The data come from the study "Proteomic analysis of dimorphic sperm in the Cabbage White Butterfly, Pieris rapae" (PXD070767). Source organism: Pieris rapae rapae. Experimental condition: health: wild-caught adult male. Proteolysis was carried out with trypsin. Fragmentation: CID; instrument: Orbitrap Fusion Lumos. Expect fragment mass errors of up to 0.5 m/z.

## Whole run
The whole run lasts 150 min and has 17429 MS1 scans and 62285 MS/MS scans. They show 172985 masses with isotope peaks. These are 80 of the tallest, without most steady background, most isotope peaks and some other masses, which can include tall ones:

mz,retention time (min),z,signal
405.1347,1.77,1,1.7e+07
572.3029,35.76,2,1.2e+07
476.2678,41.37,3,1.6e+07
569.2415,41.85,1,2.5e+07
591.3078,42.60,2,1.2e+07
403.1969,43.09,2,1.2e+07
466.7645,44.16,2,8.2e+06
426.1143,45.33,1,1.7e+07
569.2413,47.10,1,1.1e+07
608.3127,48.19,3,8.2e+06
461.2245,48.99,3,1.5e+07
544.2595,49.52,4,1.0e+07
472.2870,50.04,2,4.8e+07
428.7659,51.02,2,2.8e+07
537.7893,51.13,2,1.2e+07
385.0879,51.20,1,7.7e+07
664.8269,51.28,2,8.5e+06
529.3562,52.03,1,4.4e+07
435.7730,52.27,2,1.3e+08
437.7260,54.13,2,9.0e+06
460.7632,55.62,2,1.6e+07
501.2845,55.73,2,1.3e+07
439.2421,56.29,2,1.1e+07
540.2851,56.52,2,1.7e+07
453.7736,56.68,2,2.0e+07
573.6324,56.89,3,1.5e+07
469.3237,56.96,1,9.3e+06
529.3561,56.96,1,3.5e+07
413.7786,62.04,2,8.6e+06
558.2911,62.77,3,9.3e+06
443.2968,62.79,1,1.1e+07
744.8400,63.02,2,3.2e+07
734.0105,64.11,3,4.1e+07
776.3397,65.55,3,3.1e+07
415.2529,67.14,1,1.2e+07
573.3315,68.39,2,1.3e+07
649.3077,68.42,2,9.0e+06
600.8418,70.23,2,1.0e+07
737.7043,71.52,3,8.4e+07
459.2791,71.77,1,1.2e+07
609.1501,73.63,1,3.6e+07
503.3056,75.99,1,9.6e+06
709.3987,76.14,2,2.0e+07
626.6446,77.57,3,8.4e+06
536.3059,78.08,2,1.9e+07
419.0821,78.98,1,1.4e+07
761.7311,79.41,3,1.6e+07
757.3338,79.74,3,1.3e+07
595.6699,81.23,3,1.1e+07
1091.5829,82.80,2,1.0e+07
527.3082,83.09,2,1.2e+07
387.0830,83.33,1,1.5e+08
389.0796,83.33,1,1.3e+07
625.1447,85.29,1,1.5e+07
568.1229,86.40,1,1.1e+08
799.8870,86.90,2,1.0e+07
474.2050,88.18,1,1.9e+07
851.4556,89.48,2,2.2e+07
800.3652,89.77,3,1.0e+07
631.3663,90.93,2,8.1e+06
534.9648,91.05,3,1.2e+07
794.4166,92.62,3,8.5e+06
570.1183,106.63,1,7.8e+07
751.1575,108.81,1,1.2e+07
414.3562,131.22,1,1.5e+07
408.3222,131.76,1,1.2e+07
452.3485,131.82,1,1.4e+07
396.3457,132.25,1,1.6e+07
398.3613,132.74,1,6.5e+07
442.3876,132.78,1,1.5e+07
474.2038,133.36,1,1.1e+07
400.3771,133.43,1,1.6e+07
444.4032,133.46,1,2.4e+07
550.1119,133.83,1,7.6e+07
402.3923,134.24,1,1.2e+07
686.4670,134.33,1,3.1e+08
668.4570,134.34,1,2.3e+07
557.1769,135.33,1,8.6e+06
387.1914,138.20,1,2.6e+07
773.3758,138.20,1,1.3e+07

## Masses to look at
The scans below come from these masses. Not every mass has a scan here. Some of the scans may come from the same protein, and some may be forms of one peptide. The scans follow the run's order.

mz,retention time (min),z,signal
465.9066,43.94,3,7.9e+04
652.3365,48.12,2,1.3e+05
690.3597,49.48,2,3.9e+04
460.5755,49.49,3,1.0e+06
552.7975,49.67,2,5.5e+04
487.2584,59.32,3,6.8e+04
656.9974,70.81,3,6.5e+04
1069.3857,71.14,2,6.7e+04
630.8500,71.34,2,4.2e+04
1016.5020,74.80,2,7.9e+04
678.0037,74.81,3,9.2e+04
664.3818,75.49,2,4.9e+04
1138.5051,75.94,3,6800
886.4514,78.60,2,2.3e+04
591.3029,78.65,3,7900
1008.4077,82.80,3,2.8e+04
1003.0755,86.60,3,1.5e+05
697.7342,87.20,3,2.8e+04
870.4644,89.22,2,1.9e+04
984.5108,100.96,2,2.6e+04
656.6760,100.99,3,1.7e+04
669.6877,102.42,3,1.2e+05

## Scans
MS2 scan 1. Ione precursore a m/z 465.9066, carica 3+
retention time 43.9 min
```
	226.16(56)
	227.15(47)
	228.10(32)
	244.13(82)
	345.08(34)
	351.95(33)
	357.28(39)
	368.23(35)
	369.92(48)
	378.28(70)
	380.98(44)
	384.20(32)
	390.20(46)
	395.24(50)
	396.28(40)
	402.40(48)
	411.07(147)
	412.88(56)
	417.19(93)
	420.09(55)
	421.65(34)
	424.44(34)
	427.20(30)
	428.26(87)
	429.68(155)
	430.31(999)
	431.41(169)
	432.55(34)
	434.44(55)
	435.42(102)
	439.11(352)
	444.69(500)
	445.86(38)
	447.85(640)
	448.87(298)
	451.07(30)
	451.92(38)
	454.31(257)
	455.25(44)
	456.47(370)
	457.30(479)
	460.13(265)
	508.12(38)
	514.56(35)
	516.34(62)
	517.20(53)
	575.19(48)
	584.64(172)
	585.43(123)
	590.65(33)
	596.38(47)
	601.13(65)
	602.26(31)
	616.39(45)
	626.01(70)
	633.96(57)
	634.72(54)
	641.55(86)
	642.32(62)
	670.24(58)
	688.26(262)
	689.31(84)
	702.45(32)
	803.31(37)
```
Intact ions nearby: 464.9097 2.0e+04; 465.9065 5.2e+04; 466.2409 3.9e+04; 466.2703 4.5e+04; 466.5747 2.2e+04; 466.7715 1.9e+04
First choice: LNHKFDLM[+15.9949]YAK
Estimated probability: 90%
Interpreted peaks:
| m/z | ion |
|---|---|
| 428.26 | y10^3 |
| 460.13 | prec-18^3 |
| 584.64 | y9^2 |
| 641.55 | y5 or y10^2 |

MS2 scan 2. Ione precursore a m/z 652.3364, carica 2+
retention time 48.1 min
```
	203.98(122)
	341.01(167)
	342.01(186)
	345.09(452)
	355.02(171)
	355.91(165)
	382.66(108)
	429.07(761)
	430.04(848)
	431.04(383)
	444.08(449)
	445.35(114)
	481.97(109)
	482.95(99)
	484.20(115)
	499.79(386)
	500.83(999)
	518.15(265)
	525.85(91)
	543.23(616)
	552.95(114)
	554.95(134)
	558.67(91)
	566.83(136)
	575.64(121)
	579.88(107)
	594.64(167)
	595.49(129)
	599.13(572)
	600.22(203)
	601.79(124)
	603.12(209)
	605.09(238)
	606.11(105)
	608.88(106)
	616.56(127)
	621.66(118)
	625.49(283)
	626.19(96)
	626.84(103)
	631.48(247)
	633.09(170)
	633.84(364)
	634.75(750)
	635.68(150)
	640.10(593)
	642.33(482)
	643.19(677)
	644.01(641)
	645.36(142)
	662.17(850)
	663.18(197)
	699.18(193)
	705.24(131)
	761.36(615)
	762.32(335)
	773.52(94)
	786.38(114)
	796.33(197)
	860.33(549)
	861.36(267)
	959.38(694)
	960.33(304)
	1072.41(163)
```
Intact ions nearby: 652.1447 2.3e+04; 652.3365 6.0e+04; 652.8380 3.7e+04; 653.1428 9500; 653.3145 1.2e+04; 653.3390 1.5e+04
First choice: C[+57.0215]AIVVVGSNQEK
Estimated probability: 99%
Interpreted peaks:
| m/z | ion |
|---|---|
| 203.98 | a2 |
| 345.09 | b3 |
| 444.08 | b4 |
| 518.15 | y4 |
| 543.23 | b5 |
| 605.09 | y5 |
| 606.11 | y5+i |
| 642.33 | b6 |
| 643.19 | prec-18^2 |
| 662.17 | y6 |
| 663.18 | y6+i |
| 699.18 | b7 |
| 761.36 | y7 |
| 762.32 | y7+i |
| 786.38 | b8 |
| 860.33 | y8 |
| 861.36 | y8+i |
| 959.38 | y9 |
| 960.33 | y9+i |
| 1072.41 | y10 |

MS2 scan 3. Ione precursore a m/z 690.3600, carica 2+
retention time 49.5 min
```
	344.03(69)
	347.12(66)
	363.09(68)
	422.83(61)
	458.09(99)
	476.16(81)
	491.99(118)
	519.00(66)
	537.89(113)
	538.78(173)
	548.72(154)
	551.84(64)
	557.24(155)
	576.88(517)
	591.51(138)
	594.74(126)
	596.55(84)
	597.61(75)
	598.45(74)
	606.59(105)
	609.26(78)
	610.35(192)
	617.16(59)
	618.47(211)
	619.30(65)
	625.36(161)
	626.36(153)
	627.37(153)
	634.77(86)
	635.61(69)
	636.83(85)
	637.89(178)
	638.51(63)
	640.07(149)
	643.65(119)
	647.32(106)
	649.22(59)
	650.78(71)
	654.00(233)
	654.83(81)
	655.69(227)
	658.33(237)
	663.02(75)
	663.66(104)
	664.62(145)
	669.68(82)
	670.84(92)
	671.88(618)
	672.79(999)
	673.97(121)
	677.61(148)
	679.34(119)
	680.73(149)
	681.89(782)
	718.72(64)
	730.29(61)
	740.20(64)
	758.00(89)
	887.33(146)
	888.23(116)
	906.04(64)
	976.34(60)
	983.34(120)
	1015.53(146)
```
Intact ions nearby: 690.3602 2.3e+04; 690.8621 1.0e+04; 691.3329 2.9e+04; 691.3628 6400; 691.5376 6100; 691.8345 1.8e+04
First choice: LNHKFDLMYAK
Estimated probability: 99%
Interpreted peaks:
| m/z | ion |
|---|---|
| 347.12 | b3-18 |
| 363.09 | y3-18 |
| 476.16 | b4-17 |
| 576.88 | y9^2 |
| 625.36 | y5 |
| 740.20 | y6 |
| 887.33 | y7 |
| 1015.53 | y8 |

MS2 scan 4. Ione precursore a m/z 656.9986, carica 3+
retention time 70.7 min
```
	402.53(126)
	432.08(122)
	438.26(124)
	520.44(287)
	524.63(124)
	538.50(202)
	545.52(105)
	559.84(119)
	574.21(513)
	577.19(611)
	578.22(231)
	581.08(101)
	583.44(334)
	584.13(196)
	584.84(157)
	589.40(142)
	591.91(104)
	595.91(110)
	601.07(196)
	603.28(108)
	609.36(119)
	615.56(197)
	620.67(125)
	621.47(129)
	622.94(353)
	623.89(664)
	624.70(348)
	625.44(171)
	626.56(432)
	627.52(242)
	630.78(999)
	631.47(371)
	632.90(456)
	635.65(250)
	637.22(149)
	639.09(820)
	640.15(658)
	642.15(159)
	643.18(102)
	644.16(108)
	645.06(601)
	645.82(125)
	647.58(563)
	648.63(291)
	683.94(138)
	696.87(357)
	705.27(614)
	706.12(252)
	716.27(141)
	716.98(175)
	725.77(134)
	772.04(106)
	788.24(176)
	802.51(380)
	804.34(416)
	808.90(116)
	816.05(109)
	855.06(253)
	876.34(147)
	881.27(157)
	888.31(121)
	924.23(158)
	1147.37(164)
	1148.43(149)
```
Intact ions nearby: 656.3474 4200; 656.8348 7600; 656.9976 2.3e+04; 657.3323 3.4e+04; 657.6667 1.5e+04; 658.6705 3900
First choice: EMGGDLAHVAIAVQGASAGSK
Estimated probability: 90%
Interpreted peaks:
| m/z | ion |
|---|---|
| 438.26 | y10^2 |
| 577.19 | y7 |
| 578.22 | y7+i |
| 583.44 | b12^2 |
| 603.28 | b6 |
| 623.89 | b13-18^2 |
| 632.90 | b13^2 |
| 683.94 | y15^2 |
| 696.87 | b14^2 |
| 705.27 | y8 |
| 706.12 | y8+i |
| 804.34 | y9 |
| 855.06 | y19^2 |

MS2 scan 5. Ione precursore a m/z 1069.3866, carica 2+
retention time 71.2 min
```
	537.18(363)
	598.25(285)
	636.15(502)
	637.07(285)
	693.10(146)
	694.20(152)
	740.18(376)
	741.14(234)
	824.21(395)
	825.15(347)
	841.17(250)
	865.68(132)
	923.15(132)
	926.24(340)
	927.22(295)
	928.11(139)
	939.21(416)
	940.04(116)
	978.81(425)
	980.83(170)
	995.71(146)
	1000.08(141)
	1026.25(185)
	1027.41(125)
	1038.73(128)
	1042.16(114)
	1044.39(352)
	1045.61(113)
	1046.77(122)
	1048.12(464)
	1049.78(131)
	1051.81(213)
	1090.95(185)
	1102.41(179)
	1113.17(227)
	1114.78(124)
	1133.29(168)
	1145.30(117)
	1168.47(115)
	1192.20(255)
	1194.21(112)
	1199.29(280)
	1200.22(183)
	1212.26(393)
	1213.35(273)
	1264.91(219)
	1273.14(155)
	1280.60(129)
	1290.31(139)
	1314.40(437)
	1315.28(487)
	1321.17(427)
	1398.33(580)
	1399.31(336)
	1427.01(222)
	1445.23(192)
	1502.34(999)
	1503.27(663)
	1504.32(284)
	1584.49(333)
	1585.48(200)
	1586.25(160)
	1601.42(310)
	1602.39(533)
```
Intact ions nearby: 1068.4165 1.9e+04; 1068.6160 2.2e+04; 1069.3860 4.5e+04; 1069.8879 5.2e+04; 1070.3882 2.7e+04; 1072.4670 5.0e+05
First choice: DYEEVGMDSGEGEGEGGEEY
Estimated probability: 90%
Interpreted peaks:
| m/z | ion |
|---|---|
| 537.18 | b4 |
| 636.15 | b5 |
| 693.10 | b6 |
| 740.18 | y7 |
| 741.14 | y7+i |
| 824.21 | b7 |
| 926.24 | y9 |
| 939.21 | b8 |
| 940.04 | b8+i |
| 1026.25 | b9 |
| 1027.41 | b9+i |
| 1199.29 | y12 |
| 1200.22 | y12+i |
| 1212.26 | b11 |
| 1213.35 | b11+i |
| 1314.40 | y13 |
| 1398.33 | b13 |
| 1399.31 | b13+i |
| 1502.34 | y15 |
| 1503.27 | y15+i |
| 1584.49 | b15 |
| 1585.48 | b15+i |
| 1601.42 | y16 |

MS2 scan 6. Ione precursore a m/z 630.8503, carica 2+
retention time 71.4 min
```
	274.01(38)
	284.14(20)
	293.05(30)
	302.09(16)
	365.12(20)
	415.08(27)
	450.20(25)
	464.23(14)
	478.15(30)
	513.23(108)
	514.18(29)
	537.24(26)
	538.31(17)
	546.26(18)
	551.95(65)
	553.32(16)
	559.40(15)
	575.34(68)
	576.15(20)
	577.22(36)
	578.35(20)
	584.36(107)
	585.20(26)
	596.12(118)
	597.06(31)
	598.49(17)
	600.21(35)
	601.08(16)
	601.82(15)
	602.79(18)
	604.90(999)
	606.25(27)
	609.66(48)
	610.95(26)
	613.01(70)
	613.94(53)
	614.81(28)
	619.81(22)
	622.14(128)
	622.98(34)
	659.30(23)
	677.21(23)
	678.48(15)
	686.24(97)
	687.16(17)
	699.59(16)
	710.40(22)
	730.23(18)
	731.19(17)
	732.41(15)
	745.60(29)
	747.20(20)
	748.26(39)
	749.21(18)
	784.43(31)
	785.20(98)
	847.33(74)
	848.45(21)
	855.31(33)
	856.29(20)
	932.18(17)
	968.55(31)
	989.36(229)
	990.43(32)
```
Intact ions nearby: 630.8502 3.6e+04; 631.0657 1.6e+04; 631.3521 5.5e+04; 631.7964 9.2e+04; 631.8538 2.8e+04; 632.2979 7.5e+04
First choice: YEIASLAPQIR
Estimated probability: 90%
Interpreted peaks:
| m/z | ion |
|---|---|
| 293.05 | b2 |
| 513.23 | y4 |
| 514.18 | y4+i |
| 584.36 | y5 |
| 585.20 | y5+i |
| 659.30 | b6-18 |
| 677.21 | b6 |
| 748.26 | b7 |
| 749.21 | b7+i |
| 784.43 | y7 |
| 968.55 | y9 |

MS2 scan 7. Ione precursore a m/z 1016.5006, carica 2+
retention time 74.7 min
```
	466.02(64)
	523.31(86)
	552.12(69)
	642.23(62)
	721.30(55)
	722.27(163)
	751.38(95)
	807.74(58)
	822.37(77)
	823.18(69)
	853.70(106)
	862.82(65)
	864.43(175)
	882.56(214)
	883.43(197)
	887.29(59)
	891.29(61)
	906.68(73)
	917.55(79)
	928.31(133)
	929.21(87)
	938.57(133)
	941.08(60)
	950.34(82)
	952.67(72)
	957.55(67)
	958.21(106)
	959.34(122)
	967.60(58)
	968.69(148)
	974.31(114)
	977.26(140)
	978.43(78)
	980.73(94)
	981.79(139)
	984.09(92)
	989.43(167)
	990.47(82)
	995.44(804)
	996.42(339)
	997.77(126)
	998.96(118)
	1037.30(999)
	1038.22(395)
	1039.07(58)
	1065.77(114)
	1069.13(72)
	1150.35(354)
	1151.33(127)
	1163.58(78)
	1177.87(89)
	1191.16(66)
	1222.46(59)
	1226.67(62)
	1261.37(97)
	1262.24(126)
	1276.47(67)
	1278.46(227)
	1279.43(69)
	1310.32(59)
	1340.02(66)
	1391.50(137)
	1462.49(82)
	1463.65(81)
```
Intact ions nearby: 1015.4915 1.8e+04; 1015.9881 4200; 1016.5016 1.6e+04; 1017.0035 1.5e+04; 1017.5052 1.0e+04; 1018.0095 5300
First choice: ASIVAQALQLPSSGDASC[+57.0215]EK
Estimated probability: 90%
Interpreted peaks:
| m/z | ion |
|---|---|
| 552.12 | b6-18 |
| 822.37 | y16-18^2 |
| 864.43 | b9-18 |
| 928.31 | y18-18^2 |
| 995.44 | b10 |
| 996.42 | b10+i |
| 1037.30 | y10 |
| 1038.22 | y10+i |
| 1150.35 | y11 |
| 1151.33 | y11+i |
| 1261.37 | y12-17 |
| 1278.46 | y12 |
| 1279.43 | y12+i |
| 1391.50 | y13 |
| 1462.49 | y14 |
| 1463.65 | y14+i |

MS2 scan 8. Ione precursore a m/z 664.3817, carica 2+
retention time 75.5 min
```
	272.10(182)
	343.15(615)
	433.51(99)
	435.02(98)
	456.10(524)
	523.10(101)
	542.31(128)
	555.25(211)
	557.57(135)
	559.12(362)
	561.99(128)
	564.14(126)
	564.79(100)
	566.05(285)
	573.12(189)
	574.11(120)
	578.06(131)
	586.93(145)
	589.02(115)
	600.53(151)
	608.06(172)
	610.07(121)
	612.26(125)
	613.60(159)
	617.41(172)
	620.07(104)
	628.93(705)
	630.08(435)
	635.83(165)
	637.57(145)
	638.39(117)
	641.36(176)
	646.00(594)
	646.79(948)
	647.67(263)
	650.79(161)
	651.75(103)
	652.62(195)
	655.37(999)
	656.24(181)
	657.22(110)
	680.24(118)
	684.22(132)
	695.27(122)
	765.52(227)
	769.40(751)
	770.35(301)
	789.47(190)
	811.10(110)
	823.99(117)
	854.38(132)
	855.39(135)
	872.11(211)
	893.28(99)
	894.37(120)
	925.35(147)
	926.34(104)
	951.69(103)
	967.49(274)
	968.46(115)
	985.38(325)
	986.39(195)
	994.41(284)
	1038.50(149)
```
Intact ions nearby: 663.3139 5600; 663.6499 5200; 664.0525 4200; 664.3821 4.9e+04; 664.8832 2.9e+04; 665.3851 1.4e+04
First choice: LSSDGVLTVIAPR
Estimated probability: 99%
Interpreted peaks:
| m/z | ion |
|---|---|
| 272.10 | y2 |
| 343.15 | y3 |
| 456.10 | y4 |
| 555.25 | y5 |
| 559.12 | b6 |
| 564.14 | y11^2 |
| 655.37 | prec-18^2 |
| 656.24 | y6 |
| 769.40 | y7 |
| 770.35 | y7+i |
| 854.38 | b9-18 |
| 925.35 | y9 |
| 926.34 | y9+i |
| 967.49 | b10-18 |
| 968.46 | b10-18+i |
| 985.38 | b10 |
| 986.39 | b10+i |
| 1038.50 | b11-18 |

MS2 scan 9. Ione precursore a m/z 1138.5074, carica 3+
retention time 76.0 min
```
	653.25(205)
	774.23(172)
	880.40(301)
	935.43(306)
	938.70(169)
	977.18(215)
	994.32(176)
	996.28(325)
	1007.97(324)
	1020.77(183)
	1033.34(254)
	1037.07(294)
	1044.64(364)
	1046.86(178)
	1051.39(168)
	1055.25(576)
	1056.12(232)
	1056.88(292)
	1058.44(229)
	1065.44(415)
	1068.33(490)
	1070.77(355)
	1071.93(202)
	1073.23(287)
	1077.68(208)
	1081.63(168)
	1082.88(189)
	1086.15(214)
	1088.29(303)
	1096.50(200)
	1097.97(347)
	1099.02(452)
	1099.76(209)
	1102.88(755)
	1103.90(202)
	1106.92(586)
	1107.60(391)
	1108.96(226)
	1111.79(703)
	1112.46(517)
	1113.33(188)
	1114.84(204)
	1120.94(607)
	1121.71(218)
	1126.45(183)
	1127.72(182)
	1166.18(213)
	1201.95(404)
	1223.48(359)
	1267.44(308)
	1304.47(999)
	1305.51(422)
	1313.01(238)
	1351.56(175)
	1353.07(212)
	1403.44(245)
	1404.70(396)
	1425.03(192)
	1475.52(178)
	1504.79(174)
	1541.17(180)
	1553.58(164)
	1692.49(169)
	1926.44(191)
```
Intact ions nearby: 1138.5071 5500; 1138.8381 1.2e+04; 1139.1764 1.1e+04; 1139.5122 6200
First choice: YMTLTHTC[+57.0215]NTPWADSSNEPAAANGLTEFGEK
Estimated probability: 90%
Interpreted peaks:
| m/z | ion |
|---|---|
| 774.23 | y15^2 |
| 880.40 | y8 |
| 935.43 | y26^3 |
| 994.32 | y9 |
| 1055.25 | b18^2 |
| 1065.44 | y10 |
| 1096.50 | y21^2 |
| 1223.48 | b10 |
| 1267.44 | b23^2 |
| 1304.47 | y13 |
| 1305.51 | y13+i |
| 1353.07 | b25^2 |
| 1403.44 | b26^2 |
| 1541.17 | b28^2 |
| 1692.49 | b14 |

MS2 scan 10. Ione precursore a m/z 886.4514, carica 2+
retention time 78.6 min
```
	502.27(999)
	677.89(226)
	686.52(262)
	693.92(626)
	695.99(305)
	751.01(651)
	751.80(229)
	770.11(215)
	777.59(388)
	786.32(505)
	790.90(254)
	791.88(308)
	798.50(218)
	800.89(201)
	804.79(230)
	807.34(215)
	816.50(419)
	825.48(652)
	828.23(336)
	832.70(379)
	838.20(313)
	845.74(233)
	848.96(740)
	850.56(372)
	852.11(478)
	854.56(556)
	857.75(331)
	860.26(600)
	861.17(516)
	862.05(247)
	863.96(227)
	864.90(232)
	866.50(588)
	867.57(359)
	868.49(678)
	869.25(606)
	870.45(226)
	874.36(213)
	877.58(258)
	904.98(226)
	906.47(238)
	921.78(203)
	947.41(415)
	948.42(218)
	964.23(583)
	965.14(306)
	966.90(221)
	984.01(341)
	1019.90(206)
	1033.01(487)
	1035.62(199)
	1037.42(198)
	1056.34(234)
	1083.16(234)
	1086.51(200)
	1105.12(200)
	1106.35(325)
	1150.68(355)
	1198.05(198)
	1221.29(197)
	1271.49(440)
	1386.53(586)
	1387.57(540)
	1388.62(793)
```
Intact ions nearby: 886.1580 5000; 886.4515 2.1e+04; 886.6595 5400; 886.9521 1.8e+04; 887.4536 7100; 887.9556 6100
First choice: GDVNPNDINFAINQIK
Estimated probability: 90%
Interpreted peaks:
| m/z | ion |
|---|---|
| 502.27 | y4 |
| 686.52 | y6 |
| 693.92 | y12^2 |
| 751.01 | y13^2 |
| 807.34 | b8-18 |
| 825.48 | b8 |
| 877.58 | prec-18^2 |
| 947.41 | y8 |
| 948.42 | y8+i |
| 1086.51 | b10 |
| 1386.53 | y12 |
| 1387.57 | y12+i |

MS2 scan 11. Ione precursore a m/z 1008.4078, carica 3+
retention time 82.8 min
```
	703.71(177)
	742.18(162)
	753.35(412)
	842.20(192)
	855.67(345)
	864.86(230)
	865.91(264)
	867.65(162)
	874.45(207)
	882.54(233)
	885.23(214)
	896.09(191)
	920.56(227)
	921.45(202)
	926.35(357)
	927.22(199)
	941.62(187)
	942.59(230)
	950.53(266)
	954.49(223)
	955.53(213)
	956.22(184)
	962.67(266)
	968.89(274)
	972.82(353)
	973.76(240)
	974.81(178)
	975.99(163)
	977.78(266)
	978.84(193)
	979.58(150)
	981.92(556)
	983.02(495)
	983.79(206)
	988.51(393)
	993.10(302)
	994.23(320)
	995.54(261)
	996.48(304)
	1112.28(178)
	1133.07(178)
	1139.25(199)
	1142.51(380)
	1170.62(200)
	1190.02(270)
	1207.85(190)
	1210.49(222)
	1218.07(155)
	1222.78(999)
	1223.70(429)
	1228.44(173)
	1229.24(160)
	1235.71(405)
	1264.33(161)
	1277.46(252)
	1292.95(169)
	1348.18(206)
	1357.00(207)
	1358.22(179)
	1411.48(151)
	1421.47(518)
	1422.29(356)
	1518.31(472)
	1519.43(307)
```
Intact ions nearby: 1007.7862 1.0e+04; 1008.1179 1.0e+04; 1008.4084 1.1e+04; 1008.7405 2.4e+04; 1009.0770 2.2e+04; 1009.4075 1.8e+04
First choice: EDLAALEKDYEEVGM[+15.9949]DSGEGEGEGGEEY
Estimated probability: 99%
Interpreted peaks:
| m/z | ion |
|---|---|
| 742.18 | b7 |
| 753.35 | b13^2 |
| 855.67 | b15^2 |
| 926.35 | y9 |
| 927.22 | y9+i |
| 1112.28 | y11 |
| 1142.51 | b21^2 |
| 1235.71 | b23^2 |
| 1264.33 | b24^2 |
| 1277.46 | b11 |
| 1348.18 | b26-18^2 |
| 1357.00 | b26^2 |
| 1421.47 | b27^2 |
| 1518.31 | y15 |
| 1519.43 | y15+i |

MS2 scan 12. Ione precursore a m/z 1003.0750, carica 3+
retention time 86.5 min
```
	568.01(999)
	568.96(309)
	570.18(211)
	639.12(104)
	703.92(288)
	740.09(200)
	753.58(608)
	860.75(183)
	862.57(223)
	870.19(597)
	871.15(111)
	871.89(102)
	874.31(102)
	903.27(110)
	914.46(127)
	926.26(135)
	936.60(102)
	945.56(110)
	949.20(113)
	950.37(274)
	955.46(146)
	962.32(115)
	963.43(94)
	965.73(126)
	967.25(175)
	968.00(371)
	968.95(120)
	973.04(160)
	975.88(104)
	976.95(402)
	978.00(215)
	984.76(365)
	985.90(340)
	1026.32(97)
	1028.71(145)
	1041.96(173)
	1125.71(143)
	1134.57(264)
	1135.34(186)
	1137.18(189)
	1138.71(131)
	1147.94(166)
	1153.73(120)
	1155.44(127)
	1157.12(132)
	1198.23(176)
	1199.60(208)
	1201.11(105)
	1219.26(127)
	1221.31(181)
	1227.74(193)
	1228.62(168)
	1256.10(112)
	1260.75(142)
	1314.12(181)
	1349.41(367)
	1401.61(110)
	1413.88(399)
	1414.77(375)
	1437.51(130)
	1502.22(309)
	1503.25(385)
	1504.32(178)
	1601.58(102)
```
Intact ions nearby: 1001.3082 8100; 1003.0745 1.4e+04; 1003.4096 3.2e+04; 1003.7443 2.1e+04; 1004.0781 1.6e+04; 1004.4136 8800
Relative to scan 11, this peptide measures about 16.00 Da lighter. Recurring here: that scan's b13^2 and y9. Shifted by that mass, divided by the ion's charge: scan 11's b21^2 to 1134.57, b23^2 to 1227.74, b24^2 to 1256.10, b26^2 to 1349.41, b27^2 to 1413.88.
First choice: EDLAALEKDYEEVGMDSGEGEGEGGEEY
Estimated probability: 99%
Interpreted peaks:
| m/z | ion |
|---|---|
| 639.12 | b11^2 |
| 703.92 | b12^2 |
| 740.09 | y7 |
| 753.58 | b13^2 |
| 870.19 | b8 |
| 871.15 | b8+i |
| 926.26 | y9 |
| 967.25 | b9-18 |
| 968.00 | b18-18^2 |
| 976.95 | b18^2 |
| 1134.57 | b21^2 |
| 1198.23 | y22^2 |
| 1227.74 | b23^2 |
| 1256.10 | b24^2 |
| 1314.12 | y13 |
| 1349.41 | b26^2 |
| 1413.88 | b27^2 |
| 1502.22 | y15 |
| 1601.58 | y16 |

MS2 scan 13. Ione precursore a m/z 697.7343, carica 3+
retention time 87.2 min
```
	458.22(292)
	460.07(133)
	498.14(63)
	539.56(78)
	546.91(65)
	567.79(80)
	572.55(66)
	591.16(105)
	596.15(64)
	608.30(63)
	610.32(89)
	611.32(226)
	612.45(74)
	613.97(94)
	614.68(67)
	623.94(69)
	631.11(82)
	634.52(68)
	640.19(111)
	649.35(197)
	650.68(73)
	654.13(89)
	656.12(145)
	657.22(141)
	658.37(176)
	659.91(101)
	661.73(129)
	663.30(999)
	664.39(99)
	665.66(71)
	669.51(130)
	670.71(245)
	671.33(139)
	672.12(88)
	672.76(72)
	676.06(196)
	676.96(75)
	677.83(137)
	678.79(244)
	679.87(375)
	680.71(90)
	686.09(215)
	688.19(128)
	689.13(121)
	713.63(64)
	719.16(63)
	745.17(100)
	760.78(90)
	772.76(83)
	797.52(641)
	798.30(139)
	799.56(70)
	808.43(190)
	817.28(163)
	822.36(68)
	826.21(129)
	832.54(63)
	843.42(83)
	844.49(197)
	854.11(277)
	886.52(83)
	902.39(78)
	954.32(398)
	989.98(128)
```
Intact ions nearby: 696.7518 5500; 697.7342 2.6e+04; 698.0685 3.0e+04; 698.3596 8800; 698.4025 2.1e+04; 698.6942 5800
First choice: IASLIGIEGGHSIANSLGILR
Estimated probability: 99%
Interpreted peaks:
| m/z | ion |
|---|---|
| 458.22 | y4 |
| 498.14 | b5 |
| 658.37 | y6 |
| 797.52 | b8 or y16^2 |
| 843.42 | y8 |
| 854.11 | y17^2 |
| 954.32 | y19^2 |

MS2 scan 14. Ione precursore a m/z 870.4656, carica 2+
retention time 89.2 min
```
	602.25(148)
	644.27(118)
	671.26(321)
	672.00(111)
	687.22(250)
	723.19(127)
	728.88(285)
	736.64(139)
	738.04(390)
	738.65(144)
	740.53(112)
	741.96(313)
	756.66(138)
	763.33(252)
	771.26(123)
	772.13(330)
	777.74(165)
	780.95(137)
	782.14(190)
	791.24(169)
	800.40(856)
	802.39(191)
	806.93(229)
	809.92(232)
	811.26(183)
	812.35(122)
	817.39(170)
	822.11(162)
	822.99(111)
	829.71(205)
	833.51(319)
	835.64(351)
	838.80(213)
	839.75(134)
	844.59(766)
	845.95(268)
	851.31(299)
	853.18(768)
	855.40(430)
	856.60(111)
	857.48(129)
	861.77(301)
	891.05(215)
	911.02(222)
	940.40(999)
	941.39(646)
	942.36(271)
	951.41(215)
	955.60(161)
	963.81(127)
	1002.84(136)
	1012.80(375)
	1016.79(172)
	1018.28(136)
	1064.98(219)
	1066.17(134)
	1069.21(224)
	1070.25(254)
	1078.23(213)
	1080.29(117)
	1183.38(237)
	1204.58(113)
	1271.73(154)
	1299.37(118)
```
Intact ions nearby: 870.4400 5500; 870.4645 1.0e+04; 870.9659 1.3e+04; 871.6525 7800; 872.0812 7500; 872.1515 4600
First choice: VVMIDLEPTPIDEIR
Estimated probability: 90%
Interpreted peaks:
| m/z | ion |
|---|---|
| 671.26 | b6 |
| 800.40 | b7 |
| 861.77 | prec-18^2 |
| 940.40 | y8 |
| 941.39 | y8+i |

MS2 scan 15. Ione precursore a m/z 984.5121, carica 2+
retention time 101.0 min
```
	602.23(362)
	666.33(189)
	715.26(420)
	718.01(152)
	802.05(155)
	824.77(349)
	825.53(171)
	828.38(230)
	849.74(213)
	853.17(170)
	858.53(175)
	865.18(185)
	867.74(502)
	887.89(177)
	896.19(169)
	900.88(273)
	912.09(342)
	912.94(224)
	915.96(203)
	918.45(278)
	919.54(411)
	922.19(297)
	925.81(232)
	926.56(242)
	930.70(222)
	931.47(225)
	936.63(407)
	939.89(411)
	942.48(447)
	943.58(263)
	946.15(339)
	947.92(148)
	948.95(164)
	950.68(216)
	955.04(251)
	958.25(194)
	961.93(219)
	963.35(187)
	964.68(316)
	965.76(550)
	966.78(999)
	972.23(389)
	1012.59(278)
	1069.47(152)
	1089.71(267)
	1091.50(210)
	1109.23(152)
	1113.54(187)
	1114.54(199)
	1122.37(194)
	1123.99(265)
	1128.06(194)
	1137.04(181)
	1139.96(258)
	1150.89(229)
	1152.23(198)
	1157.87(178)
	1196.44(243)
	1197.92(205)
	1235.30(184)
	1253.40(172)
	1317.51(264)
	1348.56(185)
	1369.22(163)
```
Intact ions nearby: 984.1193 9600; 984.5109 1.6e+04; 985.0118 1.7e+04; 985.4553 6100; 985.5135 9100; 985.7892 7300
First choice: SFGGGTGSGFTALLLENIAR
Estimated probability: 90%
Interpreted peaks:
| m/z | ion |
|---|---|
| 602.23 | y5 |
| 715.26 | y6 |
| 828.38 | y7 |
| 867.74 | y18^2 |
| 1012.59 | y9 |
| 1113.54 | y10 |
| 1122.37 | b13-18 |
| 1253.40 | b14 |
| 1317.51 | y12 |
| 1348.56 | b15-18 |

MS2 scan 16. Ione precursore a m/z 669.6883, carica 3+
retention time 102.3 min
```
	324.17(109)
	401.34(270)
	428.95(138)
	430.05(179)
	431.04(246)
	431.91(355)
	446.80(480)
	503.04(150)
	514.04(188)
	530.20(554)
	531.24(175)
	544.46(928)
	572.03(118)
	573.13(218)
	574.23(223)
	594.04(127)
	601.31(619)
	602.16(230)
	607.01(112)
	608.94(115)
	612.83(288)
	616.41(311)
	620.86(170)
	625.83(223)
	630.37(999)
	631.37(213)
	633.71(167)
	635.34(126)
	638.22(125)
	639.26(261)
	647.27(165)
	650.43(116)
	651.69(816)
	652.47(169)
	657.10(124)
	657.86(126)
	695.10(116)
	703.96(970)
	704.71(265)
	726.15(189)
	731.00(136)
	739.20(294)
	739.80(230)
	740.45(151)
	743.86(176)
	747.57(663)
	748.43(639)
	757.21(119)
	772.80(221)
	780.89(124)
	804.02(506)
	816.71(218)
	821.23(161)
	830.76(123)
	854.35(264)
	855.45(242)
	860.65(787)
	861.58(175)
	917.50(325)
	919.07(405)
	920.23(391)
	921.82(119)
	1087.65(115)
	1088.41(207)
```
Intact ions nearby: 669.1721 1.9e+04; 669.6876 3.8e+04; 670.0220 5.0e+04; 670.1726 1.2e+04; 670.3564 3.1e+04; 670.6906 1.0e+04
First choice: GLEDVSRYPELFAELLR
Estimated probability: 99%
Interpreted peaks:
| m/z | ion |
|---|---|
| 401.34 | y3 |
| 514.04 | b5 |
| 530.20 | y4 |
| 531.24 | y4+i |
| 544.46 | y9^2 |
| 601.31 | y5 or b6 |
| 625.83 | y10^2 |
| 630.37 | b11^2 |
| 703.96 | y11^2 or b12^2 |
| 747.57 | y12^2 |
| 757.21 | b7 |
| 804.02 | b14^2 |
| 854.35 | y14^2 |
| 860.65 | b15^2 |
| 919.07 | y15^2 |
| 1087.65 | y9 |

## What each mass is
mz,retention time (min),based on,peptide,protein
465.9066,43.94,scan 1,LNHKFDLM[+15.9949]YAK,Tubulin alpha chain (A0A9P0U120)
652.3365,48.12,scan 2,C[+57.0215]AIVVVGSNQEK,"Cytochrome b-c1 complex subunit 2, mitochondrial (A0A821VJP4)"
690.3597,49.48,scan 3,LNHKFDLMYAK,Tubulin alpha chain (A0A9P0U120)
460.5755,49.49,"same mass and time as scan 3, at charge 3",LNHKFDLMYAK,Tubulin alpha chain (A0A9P0U120)
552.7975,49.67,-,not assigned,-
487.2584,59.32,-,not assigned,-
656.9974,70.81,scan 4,EMGGDLAHVAIAVQGASAGSK,"a variant or close relative of Cytochrome b-c1 complex subunit 2, mitochondrial (A0A821VJP4)"
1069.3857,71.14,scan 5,DYEEVGMDSGEGEGEGGEEY,Tubulin alpha chain (A0A9P0U120)
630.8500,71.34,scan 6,YEIASLAPQIR,"Cytochrome b-c1 complex subunit 2, mitochondrial (A0A821VJP4)"
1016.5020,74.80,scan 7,ASIVAQALQLPSSGDASC[+57.0215]EK,"Cytochrome b-c1 complex subunit 2, mitochondrial (A0A821VJP4)"
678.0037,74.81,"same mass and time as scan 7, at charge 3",ASIVAQALQLPSSGDASC[+57.0215]EK,"Cytochrome b-c1 complex subunit 2, mitochondrial (A0A821VJP4)"
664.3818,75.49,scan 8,LSSDGVLTVIAPR,SHSP domain-containing protein (A0A9P0TP16)
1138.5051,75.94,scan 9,YMTLTHTC[+57.0215]NTPWADSSNEPAAANGLTEFGEK,Dipeptidase (A0A9P0XLR9)
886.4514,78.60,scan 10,GDVNPNDINFAINQIK,Tubulin alpha chain (A0A821S4R1)
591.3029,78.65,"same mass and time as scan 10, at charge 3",GDVNPNDINFAINQIK,Tubulin alpha chain (A0A821S4R1)
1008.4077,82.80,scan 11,EDLAALEKDYEEVGM[+15.9949]DSGEGEGEGGEEY,Tubulin alpha chain (A0A9P0U120)
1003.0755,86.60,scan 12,EDLAALEKDYEEVGMDSGEGEGEGGEEY,Tubulin alpha chain (A0A9P0U120)
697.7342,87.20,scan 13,IASLIGIEGGHSIANSLGILR,Dipeptidase (A0A9P0XLR9)
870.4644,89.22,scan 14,VVMIDLEPTPIDEIR,Tubulin alpha chain (A0A821S4R1)
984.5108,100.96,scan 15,SFGGGTGSGFTALLLENIAR,Tubulin alpha chain (A0A821S4R1)
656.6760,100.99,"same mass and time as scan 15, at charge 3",SFGGGTGSGFTALLLENIAR,Tubulin alpha chain (A0A821S4R1)
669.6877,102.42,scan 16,GLEDVSRYPELFAELLR,Dipeptidase (A0A9P0XLR9)

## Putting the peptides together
- Scans 1, 3, 5, 11 and 12: 3 peptides of Tubulin alpha chain (PIBRA_LOCUS14161, A0A9P0U120, Pieris brassicae). These scans cover residues 391-401 and 423-450 of its 450 residues.
- Scans 2, 4, 6 and 7: 4 peptides of Cytochrome b-c1 complex subunit 2, mitochondrial (PMACD_LOCUS11918, A0A821VJP4, Pieris macdunnoughi) or of its close relatives.
- Scans 9, 13 and 16: 3 peptides of Dipeptidase (PIBRA_LOCUS14473, A0A9P0XLR9, Pieris brassicae). These scans cover residues 67-87, 96-126 and 242-258 of its 319 residues.
- Scans 10, 14 and 15: 3 peptides of Tubulin alpha chain (PMACD_LOCUS7202, A0A821S4R1, Pieris macdunnoughi). These scans cover residues 63-77, 138-157 and 319-334 of its 435 residues.